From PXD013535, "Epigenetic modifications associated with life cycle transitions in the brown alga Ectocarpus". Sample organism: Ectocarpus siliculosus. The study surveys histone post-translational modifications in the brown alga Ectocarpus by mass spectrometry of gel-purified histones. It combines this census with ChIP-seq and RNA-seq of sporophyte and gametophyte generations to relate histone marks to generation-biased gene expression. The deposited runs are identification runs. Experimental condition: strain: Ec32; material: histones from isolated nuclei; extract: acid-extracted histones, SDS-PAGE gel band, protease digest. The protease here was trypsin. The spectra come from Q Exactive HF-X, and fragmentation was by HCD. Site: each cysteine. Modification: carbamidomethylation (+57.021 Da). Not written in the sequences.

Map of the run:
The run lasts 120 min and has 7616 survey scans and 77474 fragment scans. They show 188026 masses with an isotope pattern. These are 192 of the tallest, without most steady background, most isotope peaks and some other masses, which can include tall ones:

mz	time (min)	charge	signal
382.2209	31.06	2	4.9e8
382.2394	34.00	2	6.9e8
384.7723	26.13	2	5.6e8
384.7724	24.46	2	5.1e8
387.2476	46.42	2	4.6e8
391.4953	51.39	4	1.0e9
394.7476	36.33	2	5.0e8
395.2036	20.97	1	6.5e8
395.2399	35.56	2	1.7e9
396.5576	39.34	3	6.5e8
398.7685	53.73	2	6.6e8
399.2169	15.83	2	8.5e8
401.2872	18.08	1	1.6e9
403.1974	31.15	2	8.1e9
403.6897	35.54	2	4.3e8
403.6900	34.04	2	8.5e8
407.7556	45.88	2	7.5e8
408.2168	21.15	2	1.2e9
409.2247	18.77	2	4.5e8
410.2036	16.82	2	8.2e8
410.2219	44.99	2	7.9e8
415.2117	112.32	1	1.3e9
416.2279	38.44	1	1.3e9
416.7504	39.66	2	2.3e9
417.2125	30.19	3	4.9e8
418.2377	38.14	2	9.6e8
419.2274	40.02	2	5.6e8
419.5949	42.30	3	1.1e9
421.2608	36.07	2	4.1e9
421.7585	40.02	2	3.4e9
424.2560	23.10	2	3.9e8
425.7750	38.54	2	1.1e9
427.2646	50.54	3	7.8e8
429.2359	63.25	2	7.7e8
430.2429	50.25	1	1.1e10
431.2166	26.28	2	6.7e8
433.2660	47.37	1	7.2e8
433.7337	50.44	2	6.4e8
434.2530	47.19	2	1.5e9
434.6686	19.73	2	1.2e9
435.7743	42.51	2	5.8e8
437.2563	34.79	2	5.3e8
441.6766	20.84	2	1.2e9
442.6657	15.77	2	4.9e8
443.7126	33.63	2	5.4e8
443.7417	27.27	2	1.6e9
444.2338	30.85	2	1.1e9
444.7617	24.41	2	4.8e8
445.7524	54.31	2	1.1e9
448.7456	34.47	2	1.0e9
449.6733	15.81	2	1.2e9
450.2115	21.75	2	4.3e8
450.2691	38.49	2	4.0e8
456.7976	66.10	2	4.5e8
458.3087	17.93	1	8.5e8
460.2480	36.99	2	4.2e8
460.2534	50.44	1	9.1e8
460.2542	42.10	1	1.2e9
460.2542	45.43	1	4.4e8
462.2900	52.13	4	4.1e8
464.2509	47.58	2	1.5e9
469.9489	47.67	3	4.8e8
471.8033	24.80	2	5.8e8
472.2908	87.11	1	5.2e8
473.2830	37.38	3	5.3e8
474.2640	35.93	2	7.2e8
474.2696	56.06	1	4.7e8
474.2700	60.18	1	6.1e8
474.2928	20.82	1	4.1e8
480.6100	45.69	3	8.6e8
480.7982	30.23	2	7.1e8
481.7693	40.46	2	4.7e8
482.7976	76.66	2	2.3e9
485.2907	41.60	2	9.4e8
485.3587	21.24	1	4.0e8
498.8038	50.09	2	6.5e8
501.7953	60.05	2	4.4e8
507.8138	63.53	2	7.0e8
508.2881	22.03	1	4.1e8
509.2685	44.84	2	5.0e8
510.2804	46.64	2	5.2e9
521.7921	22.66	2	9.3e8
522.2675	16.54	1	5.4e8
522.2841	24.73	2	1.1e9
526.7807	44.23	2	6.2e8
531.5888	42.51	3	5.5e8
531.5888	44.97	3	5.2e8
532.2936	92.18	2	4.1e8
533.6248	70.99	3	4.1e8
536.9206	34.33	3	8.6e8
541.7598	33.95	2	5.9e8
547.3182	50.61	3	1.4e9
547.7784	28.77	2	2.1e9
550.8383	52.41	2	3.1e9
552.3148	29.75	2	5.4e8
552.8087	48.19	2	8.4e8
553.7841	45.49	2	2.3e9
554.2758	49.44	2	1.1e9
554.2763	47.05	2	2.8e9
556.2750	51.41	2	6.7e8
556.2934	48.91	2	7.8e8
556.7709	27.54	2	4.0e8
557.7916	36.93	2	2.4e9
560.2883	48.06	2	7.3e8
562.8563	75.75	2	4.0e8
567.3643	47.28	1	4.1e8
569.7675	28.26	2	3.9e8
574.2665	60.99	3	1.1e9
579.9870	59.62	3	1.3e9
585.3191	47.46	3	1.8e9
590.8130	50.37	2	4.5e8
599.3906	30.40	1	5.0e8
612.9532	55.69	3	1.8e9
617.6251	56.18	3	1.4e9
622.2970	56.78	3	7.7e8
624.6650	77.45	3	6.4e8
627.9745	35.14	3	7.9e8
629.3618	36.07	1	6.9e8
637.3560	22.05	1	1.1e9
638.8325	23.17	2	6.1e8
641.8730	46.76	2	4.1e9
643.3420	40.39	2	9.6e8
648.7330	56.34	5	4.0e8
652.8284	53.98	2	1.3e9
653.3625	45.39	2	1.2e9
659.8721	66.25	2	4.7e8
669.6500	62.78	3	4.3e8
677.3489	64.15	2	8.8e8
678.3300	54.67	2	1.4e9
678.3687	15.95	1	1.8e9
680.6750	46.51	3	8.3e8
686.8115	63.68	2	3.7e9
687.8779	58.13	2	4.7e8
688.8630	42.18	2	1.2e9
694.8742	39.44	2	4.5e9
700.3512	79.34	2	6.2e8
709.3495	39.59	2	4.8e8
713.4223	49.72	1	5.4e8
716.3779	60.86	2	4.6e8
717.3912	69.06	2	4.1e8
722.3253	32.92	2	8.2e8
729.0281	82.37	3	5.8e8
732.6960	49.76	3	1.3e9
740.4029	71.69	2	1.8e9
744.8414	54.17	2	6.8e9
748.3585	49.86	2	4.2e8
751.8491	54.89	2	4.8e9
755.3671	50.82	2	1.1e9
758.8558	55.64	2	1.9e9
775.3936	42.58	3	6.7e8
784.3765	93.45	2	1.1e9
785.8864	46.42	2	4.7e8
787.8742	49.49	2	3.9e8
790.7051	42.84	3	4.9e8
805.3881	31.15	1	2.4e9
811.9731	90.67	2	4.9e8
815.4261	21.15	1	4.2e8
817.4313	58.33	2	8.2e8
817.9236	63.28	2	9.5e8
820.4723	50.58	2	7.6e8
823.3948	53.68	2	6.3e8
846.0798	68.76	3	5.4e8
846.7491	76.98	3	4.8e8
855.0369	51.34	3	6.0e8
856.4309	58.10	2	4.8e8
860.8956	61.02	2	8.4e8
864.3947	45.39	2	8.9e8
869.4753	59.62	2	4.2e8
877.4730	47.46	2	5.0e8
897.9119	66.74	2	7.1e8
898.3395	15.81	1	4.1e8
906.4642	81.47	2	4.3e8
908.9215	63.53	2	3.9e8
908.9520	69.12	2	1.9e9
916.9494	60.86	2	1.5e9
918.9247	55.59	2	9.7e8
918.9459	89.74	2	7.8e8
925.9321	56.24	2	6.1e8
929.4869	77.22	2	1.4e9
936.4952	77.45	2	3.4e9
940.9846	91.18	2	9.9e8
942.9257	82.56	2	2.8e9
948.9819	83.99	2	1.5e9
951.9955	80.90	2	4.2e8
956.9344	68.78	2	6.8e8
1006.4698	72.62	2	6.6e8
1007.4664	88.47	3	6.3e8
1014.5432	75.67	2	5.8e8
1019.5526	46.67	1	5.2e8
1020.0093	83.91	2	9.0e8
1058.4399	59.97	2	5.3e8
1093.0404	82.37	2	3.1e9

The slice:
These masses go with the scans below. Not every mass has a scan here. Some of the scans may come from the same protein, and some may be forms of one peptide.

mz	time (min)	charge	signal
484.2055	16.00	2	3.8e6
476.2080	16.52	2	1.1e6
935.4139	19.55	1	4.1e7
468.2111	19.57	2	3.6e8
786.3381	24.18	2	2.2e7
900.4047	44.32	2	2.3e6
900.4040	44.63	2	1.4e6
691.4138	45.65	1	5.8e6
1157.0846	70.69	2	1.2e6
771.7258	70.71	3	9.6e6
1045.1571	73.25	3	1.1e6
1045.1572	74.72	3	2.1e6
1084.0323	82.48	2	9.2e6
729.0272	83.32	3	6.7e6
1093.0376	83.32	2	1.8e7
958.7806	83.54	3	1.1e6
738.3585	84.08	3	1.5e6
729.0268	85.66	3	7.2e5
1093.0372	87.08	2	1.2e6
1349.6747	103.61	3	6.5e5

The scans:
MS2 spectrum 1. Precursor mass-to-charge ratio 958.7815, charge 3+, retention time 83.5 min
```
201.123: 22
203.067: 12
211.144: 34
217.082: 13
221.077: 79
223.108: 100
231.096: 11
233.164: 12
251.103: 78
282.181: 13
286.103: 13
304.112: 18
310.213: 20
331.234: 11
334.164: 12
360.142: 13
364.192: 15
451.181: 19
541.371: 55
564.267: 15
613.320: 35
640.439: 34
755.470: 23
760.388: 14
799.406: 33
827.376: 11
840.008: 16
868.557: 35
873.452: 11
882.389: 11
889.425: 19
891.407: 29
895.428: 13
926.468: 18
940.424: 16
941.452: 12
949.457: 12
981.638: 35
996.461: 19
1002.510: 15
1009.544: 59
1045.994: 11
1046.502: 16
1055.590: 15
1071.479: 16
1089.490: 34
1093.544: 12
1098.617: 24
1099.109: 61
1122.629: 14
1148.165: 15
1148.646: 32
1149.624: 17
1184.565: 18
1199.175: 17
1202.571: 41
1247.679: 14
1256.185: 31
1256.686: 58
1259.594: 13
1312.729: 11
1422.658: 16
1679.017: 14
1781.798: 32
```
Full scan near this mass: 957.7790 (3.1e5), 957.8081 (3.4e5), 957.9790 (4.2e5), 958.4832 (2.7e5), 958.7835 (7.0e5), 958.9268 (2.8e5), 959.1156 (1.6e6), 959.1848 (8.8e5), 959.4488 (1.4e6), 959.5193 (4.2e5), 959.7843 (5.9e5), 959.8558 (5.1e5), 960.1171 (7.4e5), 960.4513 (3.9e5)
Interpretation: EASESGPM[Oxidation]KGVIGYTEEPLVSTDFISD
Assignment confidence: high, 85%
Other candidates: EASESGP[Oxidation]MKGVIGYTEEPLVSTDFISD - very low, 5%
Too few site-determining ions to place the modification firmly.
Source protein: Glyceraldehyde-3-phosphate dehydrogenase (GAP, D7FSU9)
Annotation for the leading candidate:
y_2-H2O	203.067
y_2	221.077
SES-H2O internal	286.103
SES internal	304.112
PLV internal	310.213
y_3	334.164
TEE internal	360.142
GYTE internal	451.181
PLVSTD internal	613.320
b_17-H2O^2+	882.389
b_17^2+	891.407
b_19^2+	996.461
b_20^2+	1045.994
b_20^2+ M+1	1046.502
b_11-H2O	1071.479
b_11	1089.490
y_10	1093.544
b_12-H2O	1184.565
b_12	1202.571
b_13	1259.594
b_14	1422.658
b_17	1781.798

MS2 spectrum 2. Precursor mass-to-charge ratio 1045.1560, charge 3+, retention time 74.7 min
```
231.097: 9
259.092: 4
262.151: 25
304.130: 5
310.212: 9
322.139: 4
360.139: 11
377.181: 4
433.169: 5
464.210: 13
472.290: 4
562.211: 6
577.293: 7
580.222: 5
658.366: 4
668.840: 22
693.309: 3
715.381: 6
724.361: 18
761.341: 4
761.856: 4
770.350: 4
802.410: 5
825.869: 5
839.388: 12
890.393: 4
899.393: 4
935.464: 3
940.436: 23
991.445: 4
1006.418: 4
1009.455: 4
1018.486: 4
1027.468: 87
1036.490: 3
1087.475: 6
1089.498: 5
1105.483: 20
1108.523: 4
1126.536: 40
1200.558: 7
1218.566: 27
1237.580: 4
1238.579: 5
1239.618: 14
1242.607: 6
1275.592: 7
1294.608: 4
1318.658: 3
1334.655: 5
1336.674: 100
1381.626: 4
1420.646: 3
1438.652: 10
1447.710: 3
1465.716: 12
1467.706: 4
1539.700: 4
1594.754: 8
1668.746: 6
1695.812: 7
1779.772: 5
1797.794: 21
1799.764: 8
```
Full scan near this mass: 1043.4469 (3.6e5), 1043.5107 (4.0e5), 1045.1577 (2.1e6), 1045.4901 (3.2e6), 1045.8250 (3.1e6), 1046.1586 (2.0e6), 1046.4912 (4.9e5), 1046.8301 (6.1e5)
Interpretation: EASESGPM[Dioxidation]KGVIGYTEEPLVSTDFISDSR
Assignment confidence: high, 85%
Source protein: Glyceraldehyde-3-phosphate dehydrogenase (GAP, D7FSU9)
Annotation:
TE internal	231.097
EE internal	259.092
y_2	262.151
GYT-H2O internal	304.130
PLV internal	310.212
GYT internal	322.139
TEE internal	360.139
y_3	377.181
y_4	464.210
y_5	577.293
y_12^2+	668.840
y_6	724.361
b_15-H2O^2+	761.341
b_15^2+	770.350
b_16-H2O^2+	825.869
y_7	839.388
b_17-H2O^2+	890.393
b_17^2+	899.393
y_8	940.436
b_10	1006.418
y_9-H2O	1009.455
y_9	1027.468
b_11-H2O	1087.475
b_11	1105.483
y_10-H2O	1108.523
y_10	1126.536
b_12-H2O	1200.558
b_12	1218.566
y_11	1239.618
b_13	1275.592
y_12-H2O	1318.658
y_12	1336.674
b_14-H2O	1420.646
b_14	1438.652
y_13-H2O	1447.710
y_13	1465.716
b_15	1539.700
y_14	1594.754
b_16	1668.746
y_15	1695.812
b_17-H2O	1779.772
b_17	1797.794

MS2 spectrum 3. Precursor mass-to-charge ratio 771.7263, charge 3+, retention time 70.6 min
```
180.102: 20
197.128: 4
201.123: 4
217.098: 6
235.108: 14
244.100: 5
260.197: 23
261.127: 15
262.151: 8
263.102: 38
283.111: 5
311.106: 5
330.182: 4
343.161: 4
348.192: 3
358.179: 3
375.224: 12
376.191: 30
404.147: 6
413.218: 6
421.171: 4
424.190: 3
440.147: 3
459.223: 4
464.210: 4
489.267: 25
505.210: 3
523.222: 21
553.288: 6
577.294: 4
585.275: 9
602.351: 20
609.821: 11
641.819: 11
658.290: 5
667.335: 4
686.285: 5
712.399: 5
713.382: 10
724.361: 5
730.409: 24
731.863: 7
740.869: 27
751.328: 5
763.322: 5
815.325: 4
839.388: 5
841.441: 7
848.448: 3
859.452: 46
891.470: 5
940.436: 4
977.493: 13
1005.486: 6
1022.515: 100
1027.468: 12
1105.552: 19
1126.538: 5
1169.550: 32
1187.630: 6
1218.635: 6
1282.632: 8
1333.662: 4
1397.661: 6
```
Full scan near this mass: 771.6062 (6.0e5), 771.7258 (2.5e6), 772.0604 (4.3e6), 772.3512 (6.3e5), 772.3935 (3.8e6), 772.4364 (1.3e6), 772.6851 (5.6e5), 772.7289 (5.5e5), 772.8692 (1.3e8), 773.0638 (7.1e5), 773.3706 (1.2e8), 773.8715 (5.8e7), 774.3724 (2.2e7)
Interpretation: unknown

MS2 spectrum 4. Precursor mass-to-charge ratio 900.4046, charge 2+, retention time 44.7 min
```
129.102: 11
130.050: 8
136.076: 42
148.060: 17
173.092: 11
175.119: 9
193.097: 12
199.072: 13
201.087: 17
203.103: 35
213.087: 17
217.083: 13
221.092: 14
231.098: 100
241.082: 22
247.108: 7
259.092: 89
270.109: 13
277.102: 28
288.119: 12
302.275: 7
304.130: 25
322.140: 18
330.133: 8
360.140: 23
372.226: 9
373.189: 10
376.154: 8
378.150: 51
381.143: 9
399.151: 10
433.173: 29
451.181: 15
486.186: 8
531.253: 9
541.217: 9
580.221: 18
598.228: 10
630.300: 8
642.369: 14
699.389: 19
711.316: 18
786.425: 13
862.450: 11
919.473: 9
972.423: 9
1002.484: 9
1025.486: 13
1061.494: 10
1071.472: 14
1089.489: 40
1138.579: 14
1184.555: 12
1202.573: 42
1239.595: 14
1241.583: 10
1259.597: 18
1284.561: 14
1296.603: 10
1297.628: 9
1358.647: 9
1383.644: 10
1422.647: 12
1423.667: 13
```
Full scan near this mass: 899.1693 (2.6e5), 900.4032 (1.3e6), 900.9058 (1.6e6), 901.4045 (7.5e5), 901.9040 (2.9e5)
Compared with scan 1, the neutral mass is about 1074.53 Da lighter. The peaks in common include scan 1's b_11, b_12, b_13 and b_14.
Interpretation: EASESGPM[Oxidation]KGVIGYTEE
Assignment confidence: high, 95%
Source protein: Glyceraldehyde-3-phosphate dehydrogenase (GAP, D7FSU9)
Annotation:
y_1-H2O	130.050
immonium Y	136.076
y_1	148.060
a_2	173.092
GY-CO internal	193.097
SE-H2O internal	199.072
b_2	201.087
TE-CO internal	203.103
TE-H2O internal	213.087
SE internal	217.083
GY internal	221.092
TE internal	231.098
y_2-H2O	259.092
b_3-H2O	270.109
y_2	277.102
b_3	288.119
GYT-H2O internal	304.130
GYT internal	322.140
y_3-H2O	360.140
PM[Oxidation]K internal	373.189
y_3	378.150
b_4-H2O	399.151
GYTE internal	451.181
b_5-H2O	486.186
y_4	541.217
y_5-H2O	580.221
y_5	598.228
b_13^2+	630.300
y_6	711.316
b_11-CH4SO	1025.486
a_11	1061.494
b_11-H2O	1071.472
b_11	1089.489
b_12-CH4SO	1138.579
b_12-H2O	1184.555
b_12	1202.573
y_11	1239.595
b_13-H2O	1241.583
b_13	1259.597
y_12	1296.603
y_13	1383.644
b_14	1422.647

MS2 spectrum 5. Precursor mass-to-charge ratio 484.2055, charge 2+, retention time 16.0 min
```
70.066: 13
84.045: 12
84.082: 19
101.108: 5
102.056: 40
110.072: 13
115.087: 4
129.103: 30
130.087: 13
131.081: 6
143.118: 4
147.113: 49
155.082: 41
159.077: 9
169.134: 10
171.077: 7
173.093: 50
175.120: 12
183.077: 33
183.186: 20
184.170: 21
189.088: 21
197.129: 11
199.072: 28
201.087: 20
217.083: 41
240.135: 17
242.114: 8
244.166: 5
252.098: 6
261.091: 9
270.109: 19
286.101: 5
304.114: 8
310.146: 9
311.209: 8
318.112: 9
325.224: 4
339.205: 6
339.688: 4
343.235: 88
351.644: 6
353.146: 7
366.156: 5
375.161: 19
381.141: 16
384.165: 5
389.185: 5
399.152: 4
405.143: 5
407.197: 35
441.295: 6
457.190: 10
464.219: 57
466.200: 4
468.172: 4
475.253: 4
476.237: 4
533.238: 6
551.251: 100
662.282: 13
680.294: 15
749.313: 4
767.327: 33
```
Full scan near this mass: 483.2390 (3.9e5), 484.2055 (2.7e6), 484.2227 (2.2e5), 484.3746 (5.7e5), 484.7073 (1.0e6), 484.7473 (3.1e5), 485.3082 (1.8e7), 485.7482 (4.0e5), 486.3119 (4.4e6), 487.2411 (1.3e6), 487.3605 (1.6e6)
Against scan 4, the neutral mass is about 832.40 Da lighter. Recurring here: that scan's b_2. Moved by the same mass: that scan's y_11 to 407.197 (y_3 here), y_13 to 551.251 (y_5 here).
Interpretation: EASESGPM[Dioxidation]K
Assignment confidence: high, 90%
Source protein: Glyceraldehyde-3-phosphate dehydrogenase (GAP, D7FSU9)
Annotation:
immonium P	70.066
immonium E-H2O	84.045
immonium K-NH3	84.082
immonium K	101.108
a_1	102.056
y_1-H2O	129.103
y_1-NH3	130.087
AS-CO internal	131.081
y_1	147.113
GP internal	155.082
AS internal	159.077
a_2	173.093
b_2-H2O	183.077
SE-CO internal	189.088
SE-H2O internal	199.072
b_2	201.087
SE internal	217.083
SGP internal	242.114
PM[Dioxidation] internal	261.091
b_3-H2O	270.109
SES internal	304.114
y_2	310.146
GPM[Dioxidation] internal	318.112
y_7-H2O^2+	375.161
y_7^2+	384.165
y_3-H2O	389.185
b_4-H2O	399.152
SGPM[Dioxidation] internal	405.143
y_3	407.197
y_4	464.219
y_5-H2O	533.238
y_5	551.251
y_6-H2O	662.282
y_6	680.294
y_7-H2O	749.313
y_7	767.327

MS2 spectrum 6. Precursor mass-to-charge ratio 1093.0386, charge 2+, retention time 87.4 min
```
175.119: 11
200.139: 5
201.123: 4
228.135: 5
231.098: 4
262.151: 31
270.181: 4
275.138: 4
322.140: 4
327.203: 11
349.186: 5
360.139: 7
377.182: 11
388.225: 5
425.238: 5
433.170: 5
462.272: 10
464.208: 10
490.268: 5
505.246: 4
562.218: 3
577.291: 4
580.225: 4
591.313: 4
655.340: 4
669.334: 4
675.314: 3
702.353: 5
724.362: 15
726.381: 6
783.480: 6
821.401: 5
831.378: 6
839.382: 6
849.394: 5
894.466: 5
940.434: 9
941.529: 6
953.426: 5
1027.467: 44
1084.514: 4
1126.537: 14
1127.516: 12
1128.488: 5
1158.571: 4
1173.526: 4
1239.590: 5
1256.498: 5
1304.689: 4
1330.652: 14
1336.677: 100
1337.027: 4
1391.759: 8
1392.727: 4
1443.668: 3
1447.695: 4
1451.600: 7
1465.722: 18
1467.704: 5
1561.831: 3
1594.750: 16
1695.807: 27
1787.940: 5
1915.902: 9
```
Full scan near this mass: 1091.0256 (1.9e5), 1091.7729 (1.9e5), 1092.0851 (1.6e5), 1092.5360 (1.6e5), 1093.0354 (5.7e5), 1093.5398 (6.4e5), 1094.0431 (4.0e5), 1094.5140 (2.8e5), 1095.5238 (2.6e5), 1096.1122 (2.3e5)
Compared with scan 2, this peptide measures about 948.38 Da lighter. Shared peaks include that scan's y_7, y_8, y_9, y_10, y_12, y_13, y_14 and y_15. Moved by the same mass: that scan's b_12 to 270.181 (b_3 here), b_13 to 327.203 (b_4 here), b_14 to 490.268 (b_5 here), b_15 to 591.313 (b_6 here), b_17 to 849.394 (b_8 here).
Interpretation: GVIGYTEEPLVSTDFISDSR
Assignment confidence: very high, 99%
Source protein: Glyceraldehyde-3-phosphate dehydrogenase (GAP, D7FSU9)
Annotation:
y_1	175.119
IS internal	201.123
TE internal	231.098
y_2	262.151
b_3	270.181
GYT internal	322.140
b_4	327.203
TEE internal	360.139
y_3	377.182
a_5	462.272
y_4	464.208
b_5	490.268
y_5	577.291
b_6	591.313
b_7-H2O	702.353
y_6	724.362
a_8	821.401
b_8-H2O	831.378
y_7	839.382
b_8	849.394
y_8	940.434
y_9	1027.467
precursor-NH3^2+	1084.514
y_10	1126.537
y_12	1336.677
y_13-H2O	1447.695
y_13	1465.722
y_14	1594.750
y_15	1695.807
y_17	1915.902

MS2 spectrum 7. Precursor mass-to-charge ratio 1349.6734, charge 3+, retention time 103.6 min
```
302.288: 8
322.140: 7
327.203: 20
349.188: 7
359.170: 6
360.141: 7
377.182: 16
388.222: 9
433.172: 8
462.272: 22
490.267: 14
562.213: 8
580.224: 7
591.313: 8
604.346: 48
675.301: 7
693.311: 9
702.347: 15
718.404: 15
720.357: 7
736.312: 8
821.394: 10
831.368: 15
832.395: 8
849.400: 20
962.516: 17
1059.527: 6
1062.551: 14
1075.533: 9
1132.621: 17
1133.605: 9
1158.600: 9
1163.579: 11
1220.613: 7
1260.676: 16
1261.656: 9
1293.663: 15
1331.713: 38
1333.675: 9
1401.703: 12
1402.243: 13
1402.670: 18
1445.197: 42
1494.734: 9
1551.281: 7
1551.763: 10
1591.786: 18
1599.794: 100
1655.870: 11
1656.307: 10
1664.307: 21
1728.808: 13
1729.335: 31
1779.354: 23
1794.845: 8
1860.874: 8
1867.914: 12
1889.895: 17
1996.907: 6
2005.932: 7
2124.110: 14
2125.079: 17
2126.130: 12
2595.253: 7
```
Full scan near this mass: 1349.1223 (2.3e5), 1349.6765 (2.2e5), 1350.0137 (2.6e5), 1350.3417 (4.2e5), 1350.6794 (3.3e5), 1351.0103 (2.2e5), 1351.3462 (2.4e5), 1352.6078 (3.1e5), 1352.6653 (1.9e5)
Against scan 6, this peptide measures about 1861.94 Da heavier. The peaks in common include that scan's b_4, b_5, b_6 and b_8. Shifted by that mass: scan 6's y_2 to 2124.110 (y_20 here).
Interpretation: GVIGYTEEPLVSTDFISDSRSSIFDAGAGIMLNPNFVK
Assignment confidence: high, 90%
Source protein: Glyceraldehyde-3-phosphate dehydrogenase (GAP, D7FSU9)
Annotation:
GYT internal	322.140
b_4	327.203
DSR internal	359.170
TEE internal	360.141
a_5	462.272
b_5	490.267
b_6	591.313
y_5	604.346
b_7-H2O	702.347
b_7	720.357
b_8	849.400
y_8	962.516
b_10	1059.527
y_20^2+	1062.551
b_20-NH3^2+	1075.533
y_10	1132.621
b_11	1158.600
y_22^2+	1163.579
y_12	1260.676
y_24^2+	1293.663
y_13	1331.713
y_26^2+	1401.703
y_27^2+	1445.197
y_28^2+	1494.734
y_29^2+	1551.281
y_30^2+	1599.794
b_32-H2O^2+	1656.307
y_31^2+	1664.307
y_33^2+	1779.354
y_34^2+	1860.874
y_20	2124.110

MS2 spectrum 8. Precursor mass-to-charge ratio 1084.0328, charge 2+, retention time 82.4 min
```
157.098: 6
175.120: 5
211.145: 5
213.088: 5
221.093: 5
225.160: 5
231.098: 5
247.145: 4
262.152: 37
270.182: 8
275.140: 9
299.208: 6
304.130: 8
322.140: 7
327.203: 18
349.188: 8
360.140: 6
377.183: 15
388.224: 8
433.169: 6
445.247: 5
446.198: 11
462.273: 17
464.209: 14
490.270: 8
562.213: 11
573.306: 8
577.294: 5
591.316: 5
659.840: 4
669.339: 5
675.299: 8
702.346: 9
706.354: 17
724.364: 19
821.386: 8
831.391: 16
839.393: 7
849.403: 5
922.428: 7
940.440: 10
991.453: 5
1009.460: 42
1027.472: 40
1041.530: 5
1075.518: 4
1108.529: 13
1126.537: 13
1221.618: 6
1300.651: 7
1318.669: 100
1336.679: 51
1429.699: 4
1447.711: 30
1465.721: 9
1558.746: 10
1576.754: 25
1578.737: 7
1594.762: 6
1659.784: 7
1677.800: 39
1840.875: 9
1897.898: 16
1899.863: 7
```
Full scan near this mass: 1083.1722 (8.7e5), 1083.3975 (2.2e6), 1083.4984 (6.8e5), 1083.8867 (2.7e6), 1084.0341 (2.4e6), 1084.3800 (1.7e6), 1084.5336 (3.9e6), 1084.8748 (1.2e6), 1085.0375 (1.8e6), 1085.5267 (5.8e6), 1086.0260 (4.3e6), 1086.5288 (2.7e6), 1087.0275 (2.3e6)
Interpretation: GVIGYTEEPLVSTD[Dehydrated]FISDSR
Assignment confidence: low, 40%
Other candidates: GVIGYTEEPLVST[Dehydrated]DFISDSR - very low, 35%; GVIGYTEEPLVS[Dehydrated]TDFISDSR - very low, 10%
Too few site-determining ions to place the modification firmly.
Source protein: Glyceraldehyde-3-phosphate dehydrogenase (GAP, D7FSU9)
Annotation for the leading candidate:
b_2	157.098
y_1	175.120
PL internal	211.145
TE-H2O internal	213.088
GY internal	221.093
TE internal	231.098
y_2	262.152
b_3	270.182
a_4	299.208
GYT-H2O internal	304.130
GYT internal	322.140
b_4	327.203
TEE internal	360.140
y_3	377.183
y_4-H2O	446.198
a_5	462.273
y_4	464.209
b_5	490.270
b_6-H2O	573.306
y_5	577.294
b_6	591.316
y_12^2+	659.840
b_7-H2O	702.346
y_6-H2O	706.354
y_6	724.364
y_7	821.386
b_8-H2O	831.391
b_8	849.403
y_8	922.428
y_17-H2O^2+	940.440
y_9-H2O	991.453
y_9	1009.460
b_10-H2O	1041.530
precursor-NH3^2+	1075.518
y_10	1108.529
y_11	1221.618
y_12-H2O	1300.651
y_12	1318.669
y_13-H2O	1429.699
y_13	1447.711
y_14-H2O	1558.746
y_14	1576.754
y_15-H2O	1659.784
y_15	1677.800
y_16	1840.875
y_17	1897.898

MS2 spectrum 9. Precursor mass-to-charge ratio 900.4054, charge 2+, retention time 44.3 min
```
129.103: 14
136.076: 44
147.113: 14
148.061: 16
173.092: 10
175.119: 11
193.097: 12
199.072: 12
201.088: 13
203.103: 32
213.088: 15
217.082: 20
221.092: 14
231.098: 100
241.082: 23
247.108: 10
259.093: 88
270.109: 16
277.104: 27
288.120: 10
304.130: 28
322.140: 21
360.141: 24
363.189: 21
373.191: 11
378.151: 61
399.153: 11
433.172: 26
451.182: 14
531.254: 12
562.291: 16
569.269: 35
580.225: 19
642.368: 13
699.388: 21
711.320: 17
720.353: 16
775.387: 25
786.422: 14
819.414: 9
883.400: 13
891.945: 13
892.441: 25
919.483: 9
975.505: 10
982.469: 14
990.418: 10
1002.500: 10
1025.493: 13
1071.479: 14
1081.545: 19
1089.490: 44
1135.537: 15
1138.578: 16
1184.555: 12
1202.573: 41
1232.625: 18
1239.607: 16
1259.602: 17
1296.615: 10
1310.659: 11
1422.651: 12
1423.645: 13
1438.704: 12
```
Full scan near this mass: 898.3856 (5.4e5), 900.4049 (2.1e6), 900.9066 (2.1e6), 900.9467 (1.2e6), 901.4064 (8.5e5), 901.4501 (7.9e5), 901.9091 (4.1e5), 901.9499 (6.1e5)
Same precursor as scan 4 and at about the same time. Shared peaks include that scan's b_12, b_13, b_14, y_1, y_2, y_3, y_6 and y_12.
Interpretation: EASESGPM[Oxidation]KGVIGYTEE
Assignment confidence: high, 95%
Source protein: Glyceraldehyde-3-phosphate dehydrogenase (GAP, D7FSU9)
Annotation:
immonium Y	136.076
y_1	148.061
a_2	173.092
GY-CO internal	193.097
SE-H2O internal	199.072
b_2	201.088
TE-CO internal	203.103
TE-H2O internal	213.088
SE internal	217.082
GY internal	221.092
TE internal	231.098
y_2-H2O	259.093
b_3-H2O	270.109
y_2	277.104
b_3	288.120
GYT-H2O internal	304.130
GYT internal	322.140
y_3-H2O	360.141
PM[Oxidation]K internal	373.191
y_3	378.151
b_4-H2O	399.153
GYTE internal	451.182
y_5-H2O	580.225
PM[Oxidation]KGVI internal	642.368
y_6	711.320
b_10	990.418
b_11-CH4SO	1025.493
b_11-H2O	1071.479
b_11	1089.490
b_12-CH4SO	1138.578
b_12-H2O	1184.555
b_12	1202.573
y_12-CH4SO	1232.625
b_13	1259.602
y_12	1296.615
b_14	1422.651
b_14 M+1	1423.645

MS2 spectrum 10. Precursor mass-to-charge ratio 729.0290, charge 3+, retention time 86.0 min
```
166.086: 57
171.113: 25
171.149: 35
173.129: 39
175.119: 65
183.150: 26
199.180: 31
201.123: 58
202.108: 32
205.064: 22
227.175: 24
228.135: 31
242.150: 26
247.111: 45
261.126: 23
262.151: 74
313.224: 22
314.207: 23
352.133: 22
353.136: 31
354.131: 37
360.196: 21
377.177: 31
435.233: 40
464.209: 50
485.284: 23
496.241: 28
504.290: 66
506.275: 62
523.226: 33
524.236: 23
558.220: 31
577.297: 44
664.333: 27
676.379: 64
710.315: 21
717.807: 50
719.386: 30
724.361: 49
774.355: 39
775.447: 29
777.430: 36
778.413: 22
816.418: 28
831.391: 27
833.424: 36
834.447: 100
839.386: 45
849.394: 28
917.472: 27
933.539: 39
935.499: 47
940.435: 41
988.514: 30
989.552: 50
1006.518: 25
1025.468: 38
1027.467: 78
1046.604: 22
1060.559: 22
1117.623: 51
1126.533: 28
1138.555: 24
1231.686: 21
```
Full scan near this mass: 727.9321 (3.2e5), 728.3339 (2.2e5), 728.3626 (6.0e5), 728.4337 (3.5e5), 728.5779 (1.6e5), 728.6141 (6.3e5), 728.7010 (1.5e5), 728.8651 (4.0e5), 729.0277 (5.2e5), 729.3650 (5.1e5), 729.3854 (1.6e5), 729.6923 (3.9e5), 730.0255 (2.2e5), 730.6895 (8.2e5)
The same neutral mass as scan 6, in a different charge state. Recurring here: that scan's y_3, y_4, y_5, y_6, y_7, y_8, y_9 and y_10.
Interpretation: GVIGYTEEPLVSTDFISDSR
Assignment confidence: very high, 99%
Source protein: Glyceraldehyde-3-phosphate dehydrogenase (GAP, D7FSU9)
Annotation:
y_1	175.119
y_2	262.151
y_3	377.177
y_4	464.209
y_5	577.297
y_6	724.361
b_8-H2O	831.391
y_7	839.386
b_8	849.394
y_8	940.435
y_9	1027.467
y_10	1126.533

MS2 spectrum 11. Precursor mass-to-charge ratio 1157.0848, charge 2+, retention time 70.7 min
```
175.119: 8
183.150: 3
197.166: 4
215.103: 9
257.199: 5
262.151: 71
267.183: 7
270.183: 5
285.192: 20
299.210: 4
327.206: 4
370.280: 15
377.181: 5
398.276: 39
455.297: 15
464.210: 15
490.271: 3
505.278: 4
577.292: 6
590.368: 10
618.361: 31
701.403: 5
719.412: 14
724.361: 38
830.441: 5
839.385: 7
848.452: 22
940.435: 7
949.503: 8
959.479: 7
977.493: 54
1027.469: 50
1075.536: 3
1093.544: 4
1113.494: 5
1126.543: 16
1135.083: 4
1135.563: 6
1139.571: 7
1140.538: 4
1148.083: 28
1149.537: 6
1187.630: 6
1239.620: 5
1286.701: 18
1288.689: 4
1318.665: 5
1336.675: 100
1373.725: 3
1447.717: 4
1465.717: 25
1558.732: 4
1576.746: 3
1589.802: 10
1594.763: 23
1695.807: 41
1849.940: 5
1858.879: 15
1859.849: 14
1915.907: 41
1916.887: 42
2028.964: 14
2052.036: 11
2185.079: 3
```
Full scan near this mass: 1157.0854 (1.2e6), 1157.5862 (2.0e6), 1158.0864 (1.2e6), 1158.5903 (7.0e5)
Against scan 10, the neutral mass is about 128.09 Da heavier. Recurring here: that scan's y_3, y_4, y_5, y_6, y_7, y_8, y_9 and y_10. Shifted by that mass: that scan's b_8 to 977.493 (b_9 here).
Interpretation: KGVIGYTEEPLVSTDFISDSR
Assignment confidence: very high, 99%
Source protein: Glyceraldehyde-3-phosphate dehydrogenase (GAP, D7FSU9)
Annotation:
y_1	175.119
a_3	257.199
y_2	262.151
b_3-H2O	267.183
GVI internal	270.183
b_3	285.192
a_4	370.280
y_3	377.181
b_4	398.276
b_5	455.297
y_4	464.210
y_5	577.292
a_6	590.368
b_6	618.361
b_7-H2O	701.403
b_7	719.412
y_6	724.361
b_8-H2O	830.441
y_7	839.385
b_8	848.452
y_8	940.435
a_9	949.503
b_9-H2O	959.479
b_9	977.493
y_9	1027.469
y_10	1126.543
precursor-H2O^2+	1148.083
b_11	1187.630
y_11	1239.620
b_12	1286.701
y_12-H2O	1318.665
y_12	1336.675
b_13	1373.725
y_13-H2O	1447.717
y_13	1465.717
y_14-H2O	1576.746
b_15	1589.802
y_14	1594.763
y_15	1695.807
b_17	1849.940
y_16	1858.879
y_17	1915.907
y_18	2028.964
b_19	2052.036
y_20	2185.079

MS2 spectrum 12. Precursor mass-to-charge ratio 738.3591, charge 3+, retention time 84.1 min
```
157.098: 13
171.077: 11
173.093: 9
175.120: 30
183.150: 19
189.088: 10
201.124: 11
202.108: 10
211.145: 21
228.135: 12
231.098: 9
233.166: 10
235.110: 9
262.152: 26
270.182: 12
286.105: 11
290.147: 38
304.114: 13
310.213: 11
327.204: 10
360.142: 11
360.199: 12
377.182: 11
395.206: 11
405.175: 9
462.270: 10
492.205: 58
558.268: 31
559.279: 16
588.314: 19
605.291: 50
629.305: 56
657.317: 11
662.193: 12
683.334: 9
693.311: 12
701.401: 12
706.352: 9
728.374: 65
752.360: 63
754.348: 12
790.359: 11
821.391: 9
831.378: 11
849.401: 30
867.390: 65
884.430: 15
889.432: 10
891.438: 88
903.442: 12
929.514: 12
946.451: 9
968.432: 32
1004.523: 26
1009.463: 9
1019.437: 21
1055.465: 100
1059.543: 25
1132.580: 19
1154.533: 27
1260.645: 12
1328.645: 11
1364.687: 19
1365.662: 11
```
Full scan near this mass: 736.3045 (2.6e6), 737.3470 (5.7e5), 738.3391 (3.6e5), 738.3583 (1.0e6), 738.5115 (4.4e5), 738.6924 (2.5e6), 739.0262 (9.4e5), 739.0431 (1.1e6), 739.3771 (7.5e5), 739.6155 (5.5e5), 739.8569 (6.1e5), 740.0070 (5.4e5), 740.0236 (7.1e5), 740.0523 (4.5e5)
Relative to scan 10, the neutral mass is about 27.99 Da heavier. Recurring here: scan 10's b_8 and y_1. Moved by the same mass: scan 10's y_2 to 290.147, y_3 to 405.175, y_4 to 492.205, y_5 to 605.291, y_6 to 752.360.
Interpretation: GVIGYTEEPLVSTDFISDS[Formyl]R
Assignment confidence: moderate, 75%
Other candidates: GVIGYTEEPLVSTDFIS[Formyl]DSR - very low, 15%
Too few site-determining ions to place the modification firmly.
Source protein: Glyceraldehyde-3-phosphate dehydrogenase (GAP, D7FSU9)
Annotation for the leading candidate:
b_2	157.098
ST-H2O internal	171.077
y_1	175.120
PL-CO internal	183.150
ST internal	189.088
IS internal	201.124
PL internal	211.145
TE internal	231.098
b_3	270.182
STD-H2O internal	286.105
y_2	290.147
STD internal	304.114
PLV internal	310.213
b_4	327.204
TEE internal	360.142
y_3	405.175
y_4	492.205
y_5	605.291
y_6	752.360
b_8	849.401
y_7	867.390
b_9	946.451
y_8	968.432
y_9	1055.465
b_10	1059.543
y_10	1154.533

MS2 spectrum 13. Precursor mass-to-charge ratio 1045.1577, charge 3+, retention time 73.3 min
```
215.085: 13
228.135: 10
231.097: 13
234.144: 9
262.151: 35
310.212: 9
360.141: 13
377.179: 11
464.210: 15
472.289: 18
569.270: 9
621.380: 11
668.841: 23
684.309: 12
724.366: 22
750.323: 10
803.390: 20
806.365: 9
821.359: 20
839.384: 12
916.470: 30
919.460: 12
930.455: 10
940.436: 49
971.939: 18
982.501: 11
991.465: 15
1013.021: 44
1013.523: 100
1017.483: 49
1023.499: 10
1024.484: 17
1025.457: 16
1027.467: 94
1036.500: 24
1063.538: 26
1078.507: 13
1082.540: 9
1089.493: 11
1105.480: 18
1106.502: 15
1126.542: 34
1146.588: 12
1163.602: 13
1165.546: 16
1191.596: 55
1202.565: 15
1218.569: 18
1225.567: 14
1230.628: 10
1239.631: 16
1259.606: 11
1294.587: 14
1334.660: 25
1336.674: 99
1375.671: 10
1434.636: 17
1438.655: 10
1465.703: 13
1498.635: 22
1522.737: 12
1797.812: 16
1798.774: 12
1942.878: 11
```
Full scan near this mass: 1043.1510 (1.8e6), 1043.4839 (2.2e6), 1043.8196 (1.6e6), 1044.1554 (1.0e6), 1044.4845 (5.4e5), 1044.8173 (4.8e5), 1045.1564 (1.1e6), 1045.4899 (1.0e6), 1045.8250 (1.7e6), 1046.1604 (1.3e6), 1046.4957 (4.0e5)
Same precursor as scan 2. Shared peaks include that scan's y_7, y_8, y_9, y_10, y_11, y_12, y_12^2+ and y_13.
Interpretation: EASESGPM[Dioxidation]KGVIGYTEEPLVSTDFISDSR
Assignment confidence: moderate, 80%
Source protein: Glyceraldehyde-3-phosphate dehydrogenase (GAP, D7FSU9), if the peptide is right
Annotation:
y_2	262.151
PLV internal	310.212
TEE internal	360.141
y_3	377.179
y_4	464.210
y_12^2+	668.841
y_6	724.366
y_7	839.384
y_8	940.436
y_9	1027.467
b_11	1105.480
y_10	1126.542
b_12	1218.569
y_11	1239.631
y_12	1336.674
b_14	1438.655
y_13	1465.703

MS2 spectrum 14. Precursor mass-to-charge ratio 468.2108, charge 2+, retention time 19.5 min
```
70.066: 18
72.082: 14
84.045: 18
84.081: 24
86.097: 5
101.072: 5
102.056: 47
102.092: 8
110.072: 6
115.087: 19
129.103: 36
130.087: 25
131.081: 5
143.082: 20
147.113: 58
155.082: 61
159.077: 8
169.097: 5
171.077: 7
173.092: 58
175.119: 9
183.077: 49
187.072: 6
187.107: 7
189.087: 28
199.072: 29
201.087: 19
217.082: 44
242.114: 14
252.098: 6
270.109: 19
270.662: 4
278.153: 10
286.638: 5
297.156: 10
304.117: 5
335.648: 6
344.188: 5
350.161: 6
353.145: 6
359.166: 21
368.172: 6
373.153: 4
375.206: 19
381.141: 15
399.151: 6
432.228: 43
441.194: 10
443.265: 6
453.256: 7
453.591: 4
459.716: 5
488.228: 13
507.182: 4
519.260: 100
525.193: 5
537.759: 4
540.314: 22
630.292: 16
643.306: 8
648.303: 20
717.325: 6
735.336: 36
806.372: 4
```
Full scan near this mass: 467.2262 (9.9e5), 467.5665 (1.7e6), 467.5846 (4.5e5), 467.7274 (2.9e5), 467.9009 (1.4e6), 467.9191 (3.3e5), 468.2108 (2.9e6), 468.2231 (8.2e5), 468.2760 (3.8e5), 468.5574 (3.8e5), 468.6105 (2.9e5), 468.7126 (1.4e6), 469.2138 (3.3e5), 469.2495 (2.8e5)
Relative to scan 5, this peptide measures about 31.99 Da lighter. Recurring here: that scan's b_2 and y_1. Shifted by that mass: scan 5's y_2 to 278.153, y_3 to 375.206, y_4 to 432.228, y_5 to 519.260, y_6 to 648.303.
Interpretation: EASESGPMK
Assignment confidence: very high, 99%
Source protein: Glyceraldehyde-3-phosphate dehydrogenase (GAP, D7FSU9)
Annotation:
immonium P	70.066
immonium E-H2O	84.045
immonium K-NH3	84.081
a_1	102.056
y_1-H2O	129.103
y_1-NH3	130.087
AS-CO internal	131.081
y_1	147.113
GP internal	155.082
AS internal	159.077
a_2	173.092
b_2-H2O	183.077
SE-CO internal	189.087
SE-H2O internal	199.072
b_2	201.087
SE internal	217.082
SGP internal	242.114
b_3-H2O	270.109
y_2	278.153
y_7-H2O^2+	359.166
y_7^2+	368.172
SGPM internal	373.153
y_3	375.206
b_4-H2O	399.151
y_4	432.228
y_5	519.260
y_6-H2O	630.292
y_6	648.303
y_7-H2O	717.325
y_7	735.336
y_8	806.372

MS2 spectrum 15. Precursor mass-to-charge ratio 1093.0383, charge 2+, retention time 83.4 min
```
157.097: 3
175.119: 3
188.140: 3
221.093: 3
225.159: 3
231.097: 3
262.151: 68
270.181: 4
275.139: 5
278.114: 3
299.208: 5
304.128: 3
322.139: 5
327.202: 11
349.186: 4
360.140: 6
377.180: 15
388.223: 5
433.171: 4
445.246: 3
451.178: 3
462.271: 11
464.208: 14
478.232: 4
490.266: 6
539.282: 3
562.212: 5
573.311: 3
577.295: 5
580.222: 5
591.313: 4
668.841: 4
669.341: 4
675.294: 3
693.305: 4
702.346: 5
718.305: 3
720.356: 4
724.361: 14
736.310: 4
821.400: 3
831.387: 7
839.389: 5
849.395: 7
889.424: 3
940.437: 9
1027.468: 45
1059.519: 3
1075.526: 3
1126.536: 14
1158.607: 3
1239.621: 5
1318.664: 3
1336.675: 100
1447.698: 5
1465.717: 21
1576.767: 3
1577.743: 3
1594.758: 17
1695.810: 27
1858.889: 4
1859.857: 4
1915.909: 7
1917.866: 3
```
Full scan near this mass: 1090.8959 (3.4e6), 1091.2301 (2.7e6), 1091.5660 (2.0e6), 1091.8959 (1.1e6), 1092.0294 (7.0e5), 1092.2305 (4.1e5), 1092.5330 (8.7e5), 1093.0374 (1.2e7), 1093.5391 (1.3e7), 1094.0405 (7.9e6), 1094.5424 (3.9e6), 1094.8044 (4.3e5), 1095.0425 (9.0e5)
Same precursor as scan 6, but 4 min earlier. Recurring here: scan 6's y_7, y_8, y_9, y_10, y_12, y_13, y_14 and y_15.
Interpretation: GVIGYTEEPLVSTDFISDSR
Assignment confidence: very high, 99%
Source protein: Glyceraldehyde-3-phosphate dehydrogenase (GAP, D7FSU9)
Annotation:
b_2	157.097
y_1	175.119
GY internal	221.093
TE internal	231.097
y_2	262.151
b_3	270.181
a_4	299.208
GYT-H2O internal	304.128
GYT internal	322.139
b_4	327.202
TEE internal	360.140
y_3	377.180
a_5	462.271
y_4	464.208
b_5	490.266
y_5	577.295
b_6	591.313
y_12^2+	668.841
y_12^2+ M+1	669.341
b_7-H2O	702.346
b_7	720.356
y_6	724.361
a_8	821.400
b_8-H2O	831.387
y_7	839.389
b_8	849.395
y_8	940.437
y_9	1027.468
y_10	1126.536
b_11	1158.607
y_11	1239.621
y_12-H2O	1318.664
y_12	1336.675
y_13-H2O	1447.698
y_13	1465.717
y_14-NH3	1577.743
y_14	1594.758
y_15	1695.810

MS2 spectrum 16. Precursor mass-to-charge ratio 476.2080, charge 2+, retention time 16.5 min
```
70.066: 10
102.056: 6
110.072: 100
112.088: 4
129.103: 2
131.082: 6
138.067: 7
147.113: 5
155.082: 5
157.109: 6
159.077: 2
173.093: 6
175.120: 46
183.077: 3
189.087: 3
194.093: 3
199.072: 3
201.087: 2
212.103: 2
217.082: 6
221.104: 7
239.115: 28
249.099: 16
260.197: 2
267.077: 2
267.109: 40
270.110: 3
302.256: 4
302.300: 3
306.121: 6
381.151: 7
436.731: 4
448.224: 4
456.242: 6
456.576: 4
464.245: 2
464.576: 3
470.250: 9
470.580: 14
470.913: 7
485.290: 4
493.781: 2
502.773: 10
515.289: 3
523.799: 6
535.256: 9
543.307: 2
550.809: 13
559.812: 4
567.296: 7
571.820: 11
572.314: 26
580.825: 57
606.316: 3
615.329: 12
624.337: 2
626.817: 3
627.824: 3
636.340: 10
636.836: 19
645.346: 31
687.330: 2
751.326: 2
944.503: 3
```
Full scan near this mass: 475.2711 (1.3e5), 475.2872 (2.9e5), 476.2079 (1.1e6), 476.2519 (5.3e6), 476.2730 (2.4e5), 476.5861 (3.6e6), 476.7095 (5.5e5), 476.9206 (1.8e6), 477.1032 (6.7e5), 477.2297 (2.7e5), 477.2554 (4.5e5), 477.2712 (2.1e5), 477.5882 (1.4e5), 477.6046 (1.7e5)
Compared with scan 14, the neutral mass is about 15.99 Da heavier. Recurring here: that scan's b_2 and y_1. Shifted by that mass: that scan's y_4 to 448.224, y_5 to 535.256, y_7 to 751.326.
Interpretation: EASESGPM[Oxidation]K
Assignment confidence: high, 90%
Source protein: Glyceraldehyde-3-phosphate dehydrogenase (GAP, D7FSU9)
Annotation:
immonium P	70.066
a_1	102.056
y_1-H2O	129.103
y_1	147.113
a_2	173.093
b_2-H2O	183.077
b_2	201.087
b_3-H2O	270.110
y_4	448.224
y_5	535.256
y_7-CH4SO	687.330
y_7	751.326

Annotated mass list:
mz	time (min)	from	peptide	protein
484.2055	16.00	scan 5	EASESGPM[Dioxidation]K	GAP
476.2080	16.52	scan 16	EASESGPM[Oxidation]K	GAP
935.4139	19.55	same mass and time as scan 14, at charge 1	EASESGPMK	GAP
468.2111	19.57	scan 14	EASESGPMK	GAP
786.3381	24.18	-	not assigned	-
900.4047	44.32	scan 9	EASESGPM[Oxidation]KGVIGYTEE	GAP
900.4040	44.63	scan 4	EASESGPM[Oxidation]KGVIGYTEE	GAP
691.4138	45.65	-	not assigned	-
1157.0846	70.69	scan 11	KGVIGYTEEPLVSTDFISDSR	GAP
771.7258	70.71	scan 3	not assigned	-
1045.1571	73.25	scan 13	EASESGPM[Dioxidation]KGVIGYTEEPLVSTDFISDSR (uncertain)	GAP, if the peptide is right
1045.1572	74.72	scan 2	EASESGPM[Dioxidation]KGVIGYTEEPLVSTDFISDSR	GAP
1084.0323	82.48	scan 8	GVIGYTEEPLVSTD[Dehydrated]FISDSR (site uncertain)	GAP
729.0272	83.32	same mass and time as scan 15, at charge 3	GVIGYTEEPLVSTDFISDSR	GAP
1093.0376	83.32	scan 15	GVIGYTEEPLVSTDFISDSR	GAP
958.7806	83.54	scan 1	EASESGPM[Oxidation]KGVIGYTEEPLVSTDFISD (site uncertain)	GAP
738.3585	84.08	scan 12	GVIGYTEEPLVSTDFISDS[Formyl]R (site uncertain)	GAP
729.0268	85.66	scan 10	GVIGYTEEPLVSTDFISDSR	GAP
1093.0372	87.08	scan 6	GVIGYTEEPLVSTDFISDSR	GAP
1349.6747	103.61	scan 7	GVIGYTEEPLVSTDFISDSRSSIFDAGAGIMLNPNFVK	GAP

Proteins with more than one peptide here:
- Scans 1, 2, 4, 5, 6, 7, 8, 9, 10, 11, 12, 14, 15 and 16: 7 peptides of Glyceraldehyde-3-phosphate dehydrogenase (GAP, D7FSU9). These scans cover residues 306-352 of its 385 residues. Scan 13 may belong here too.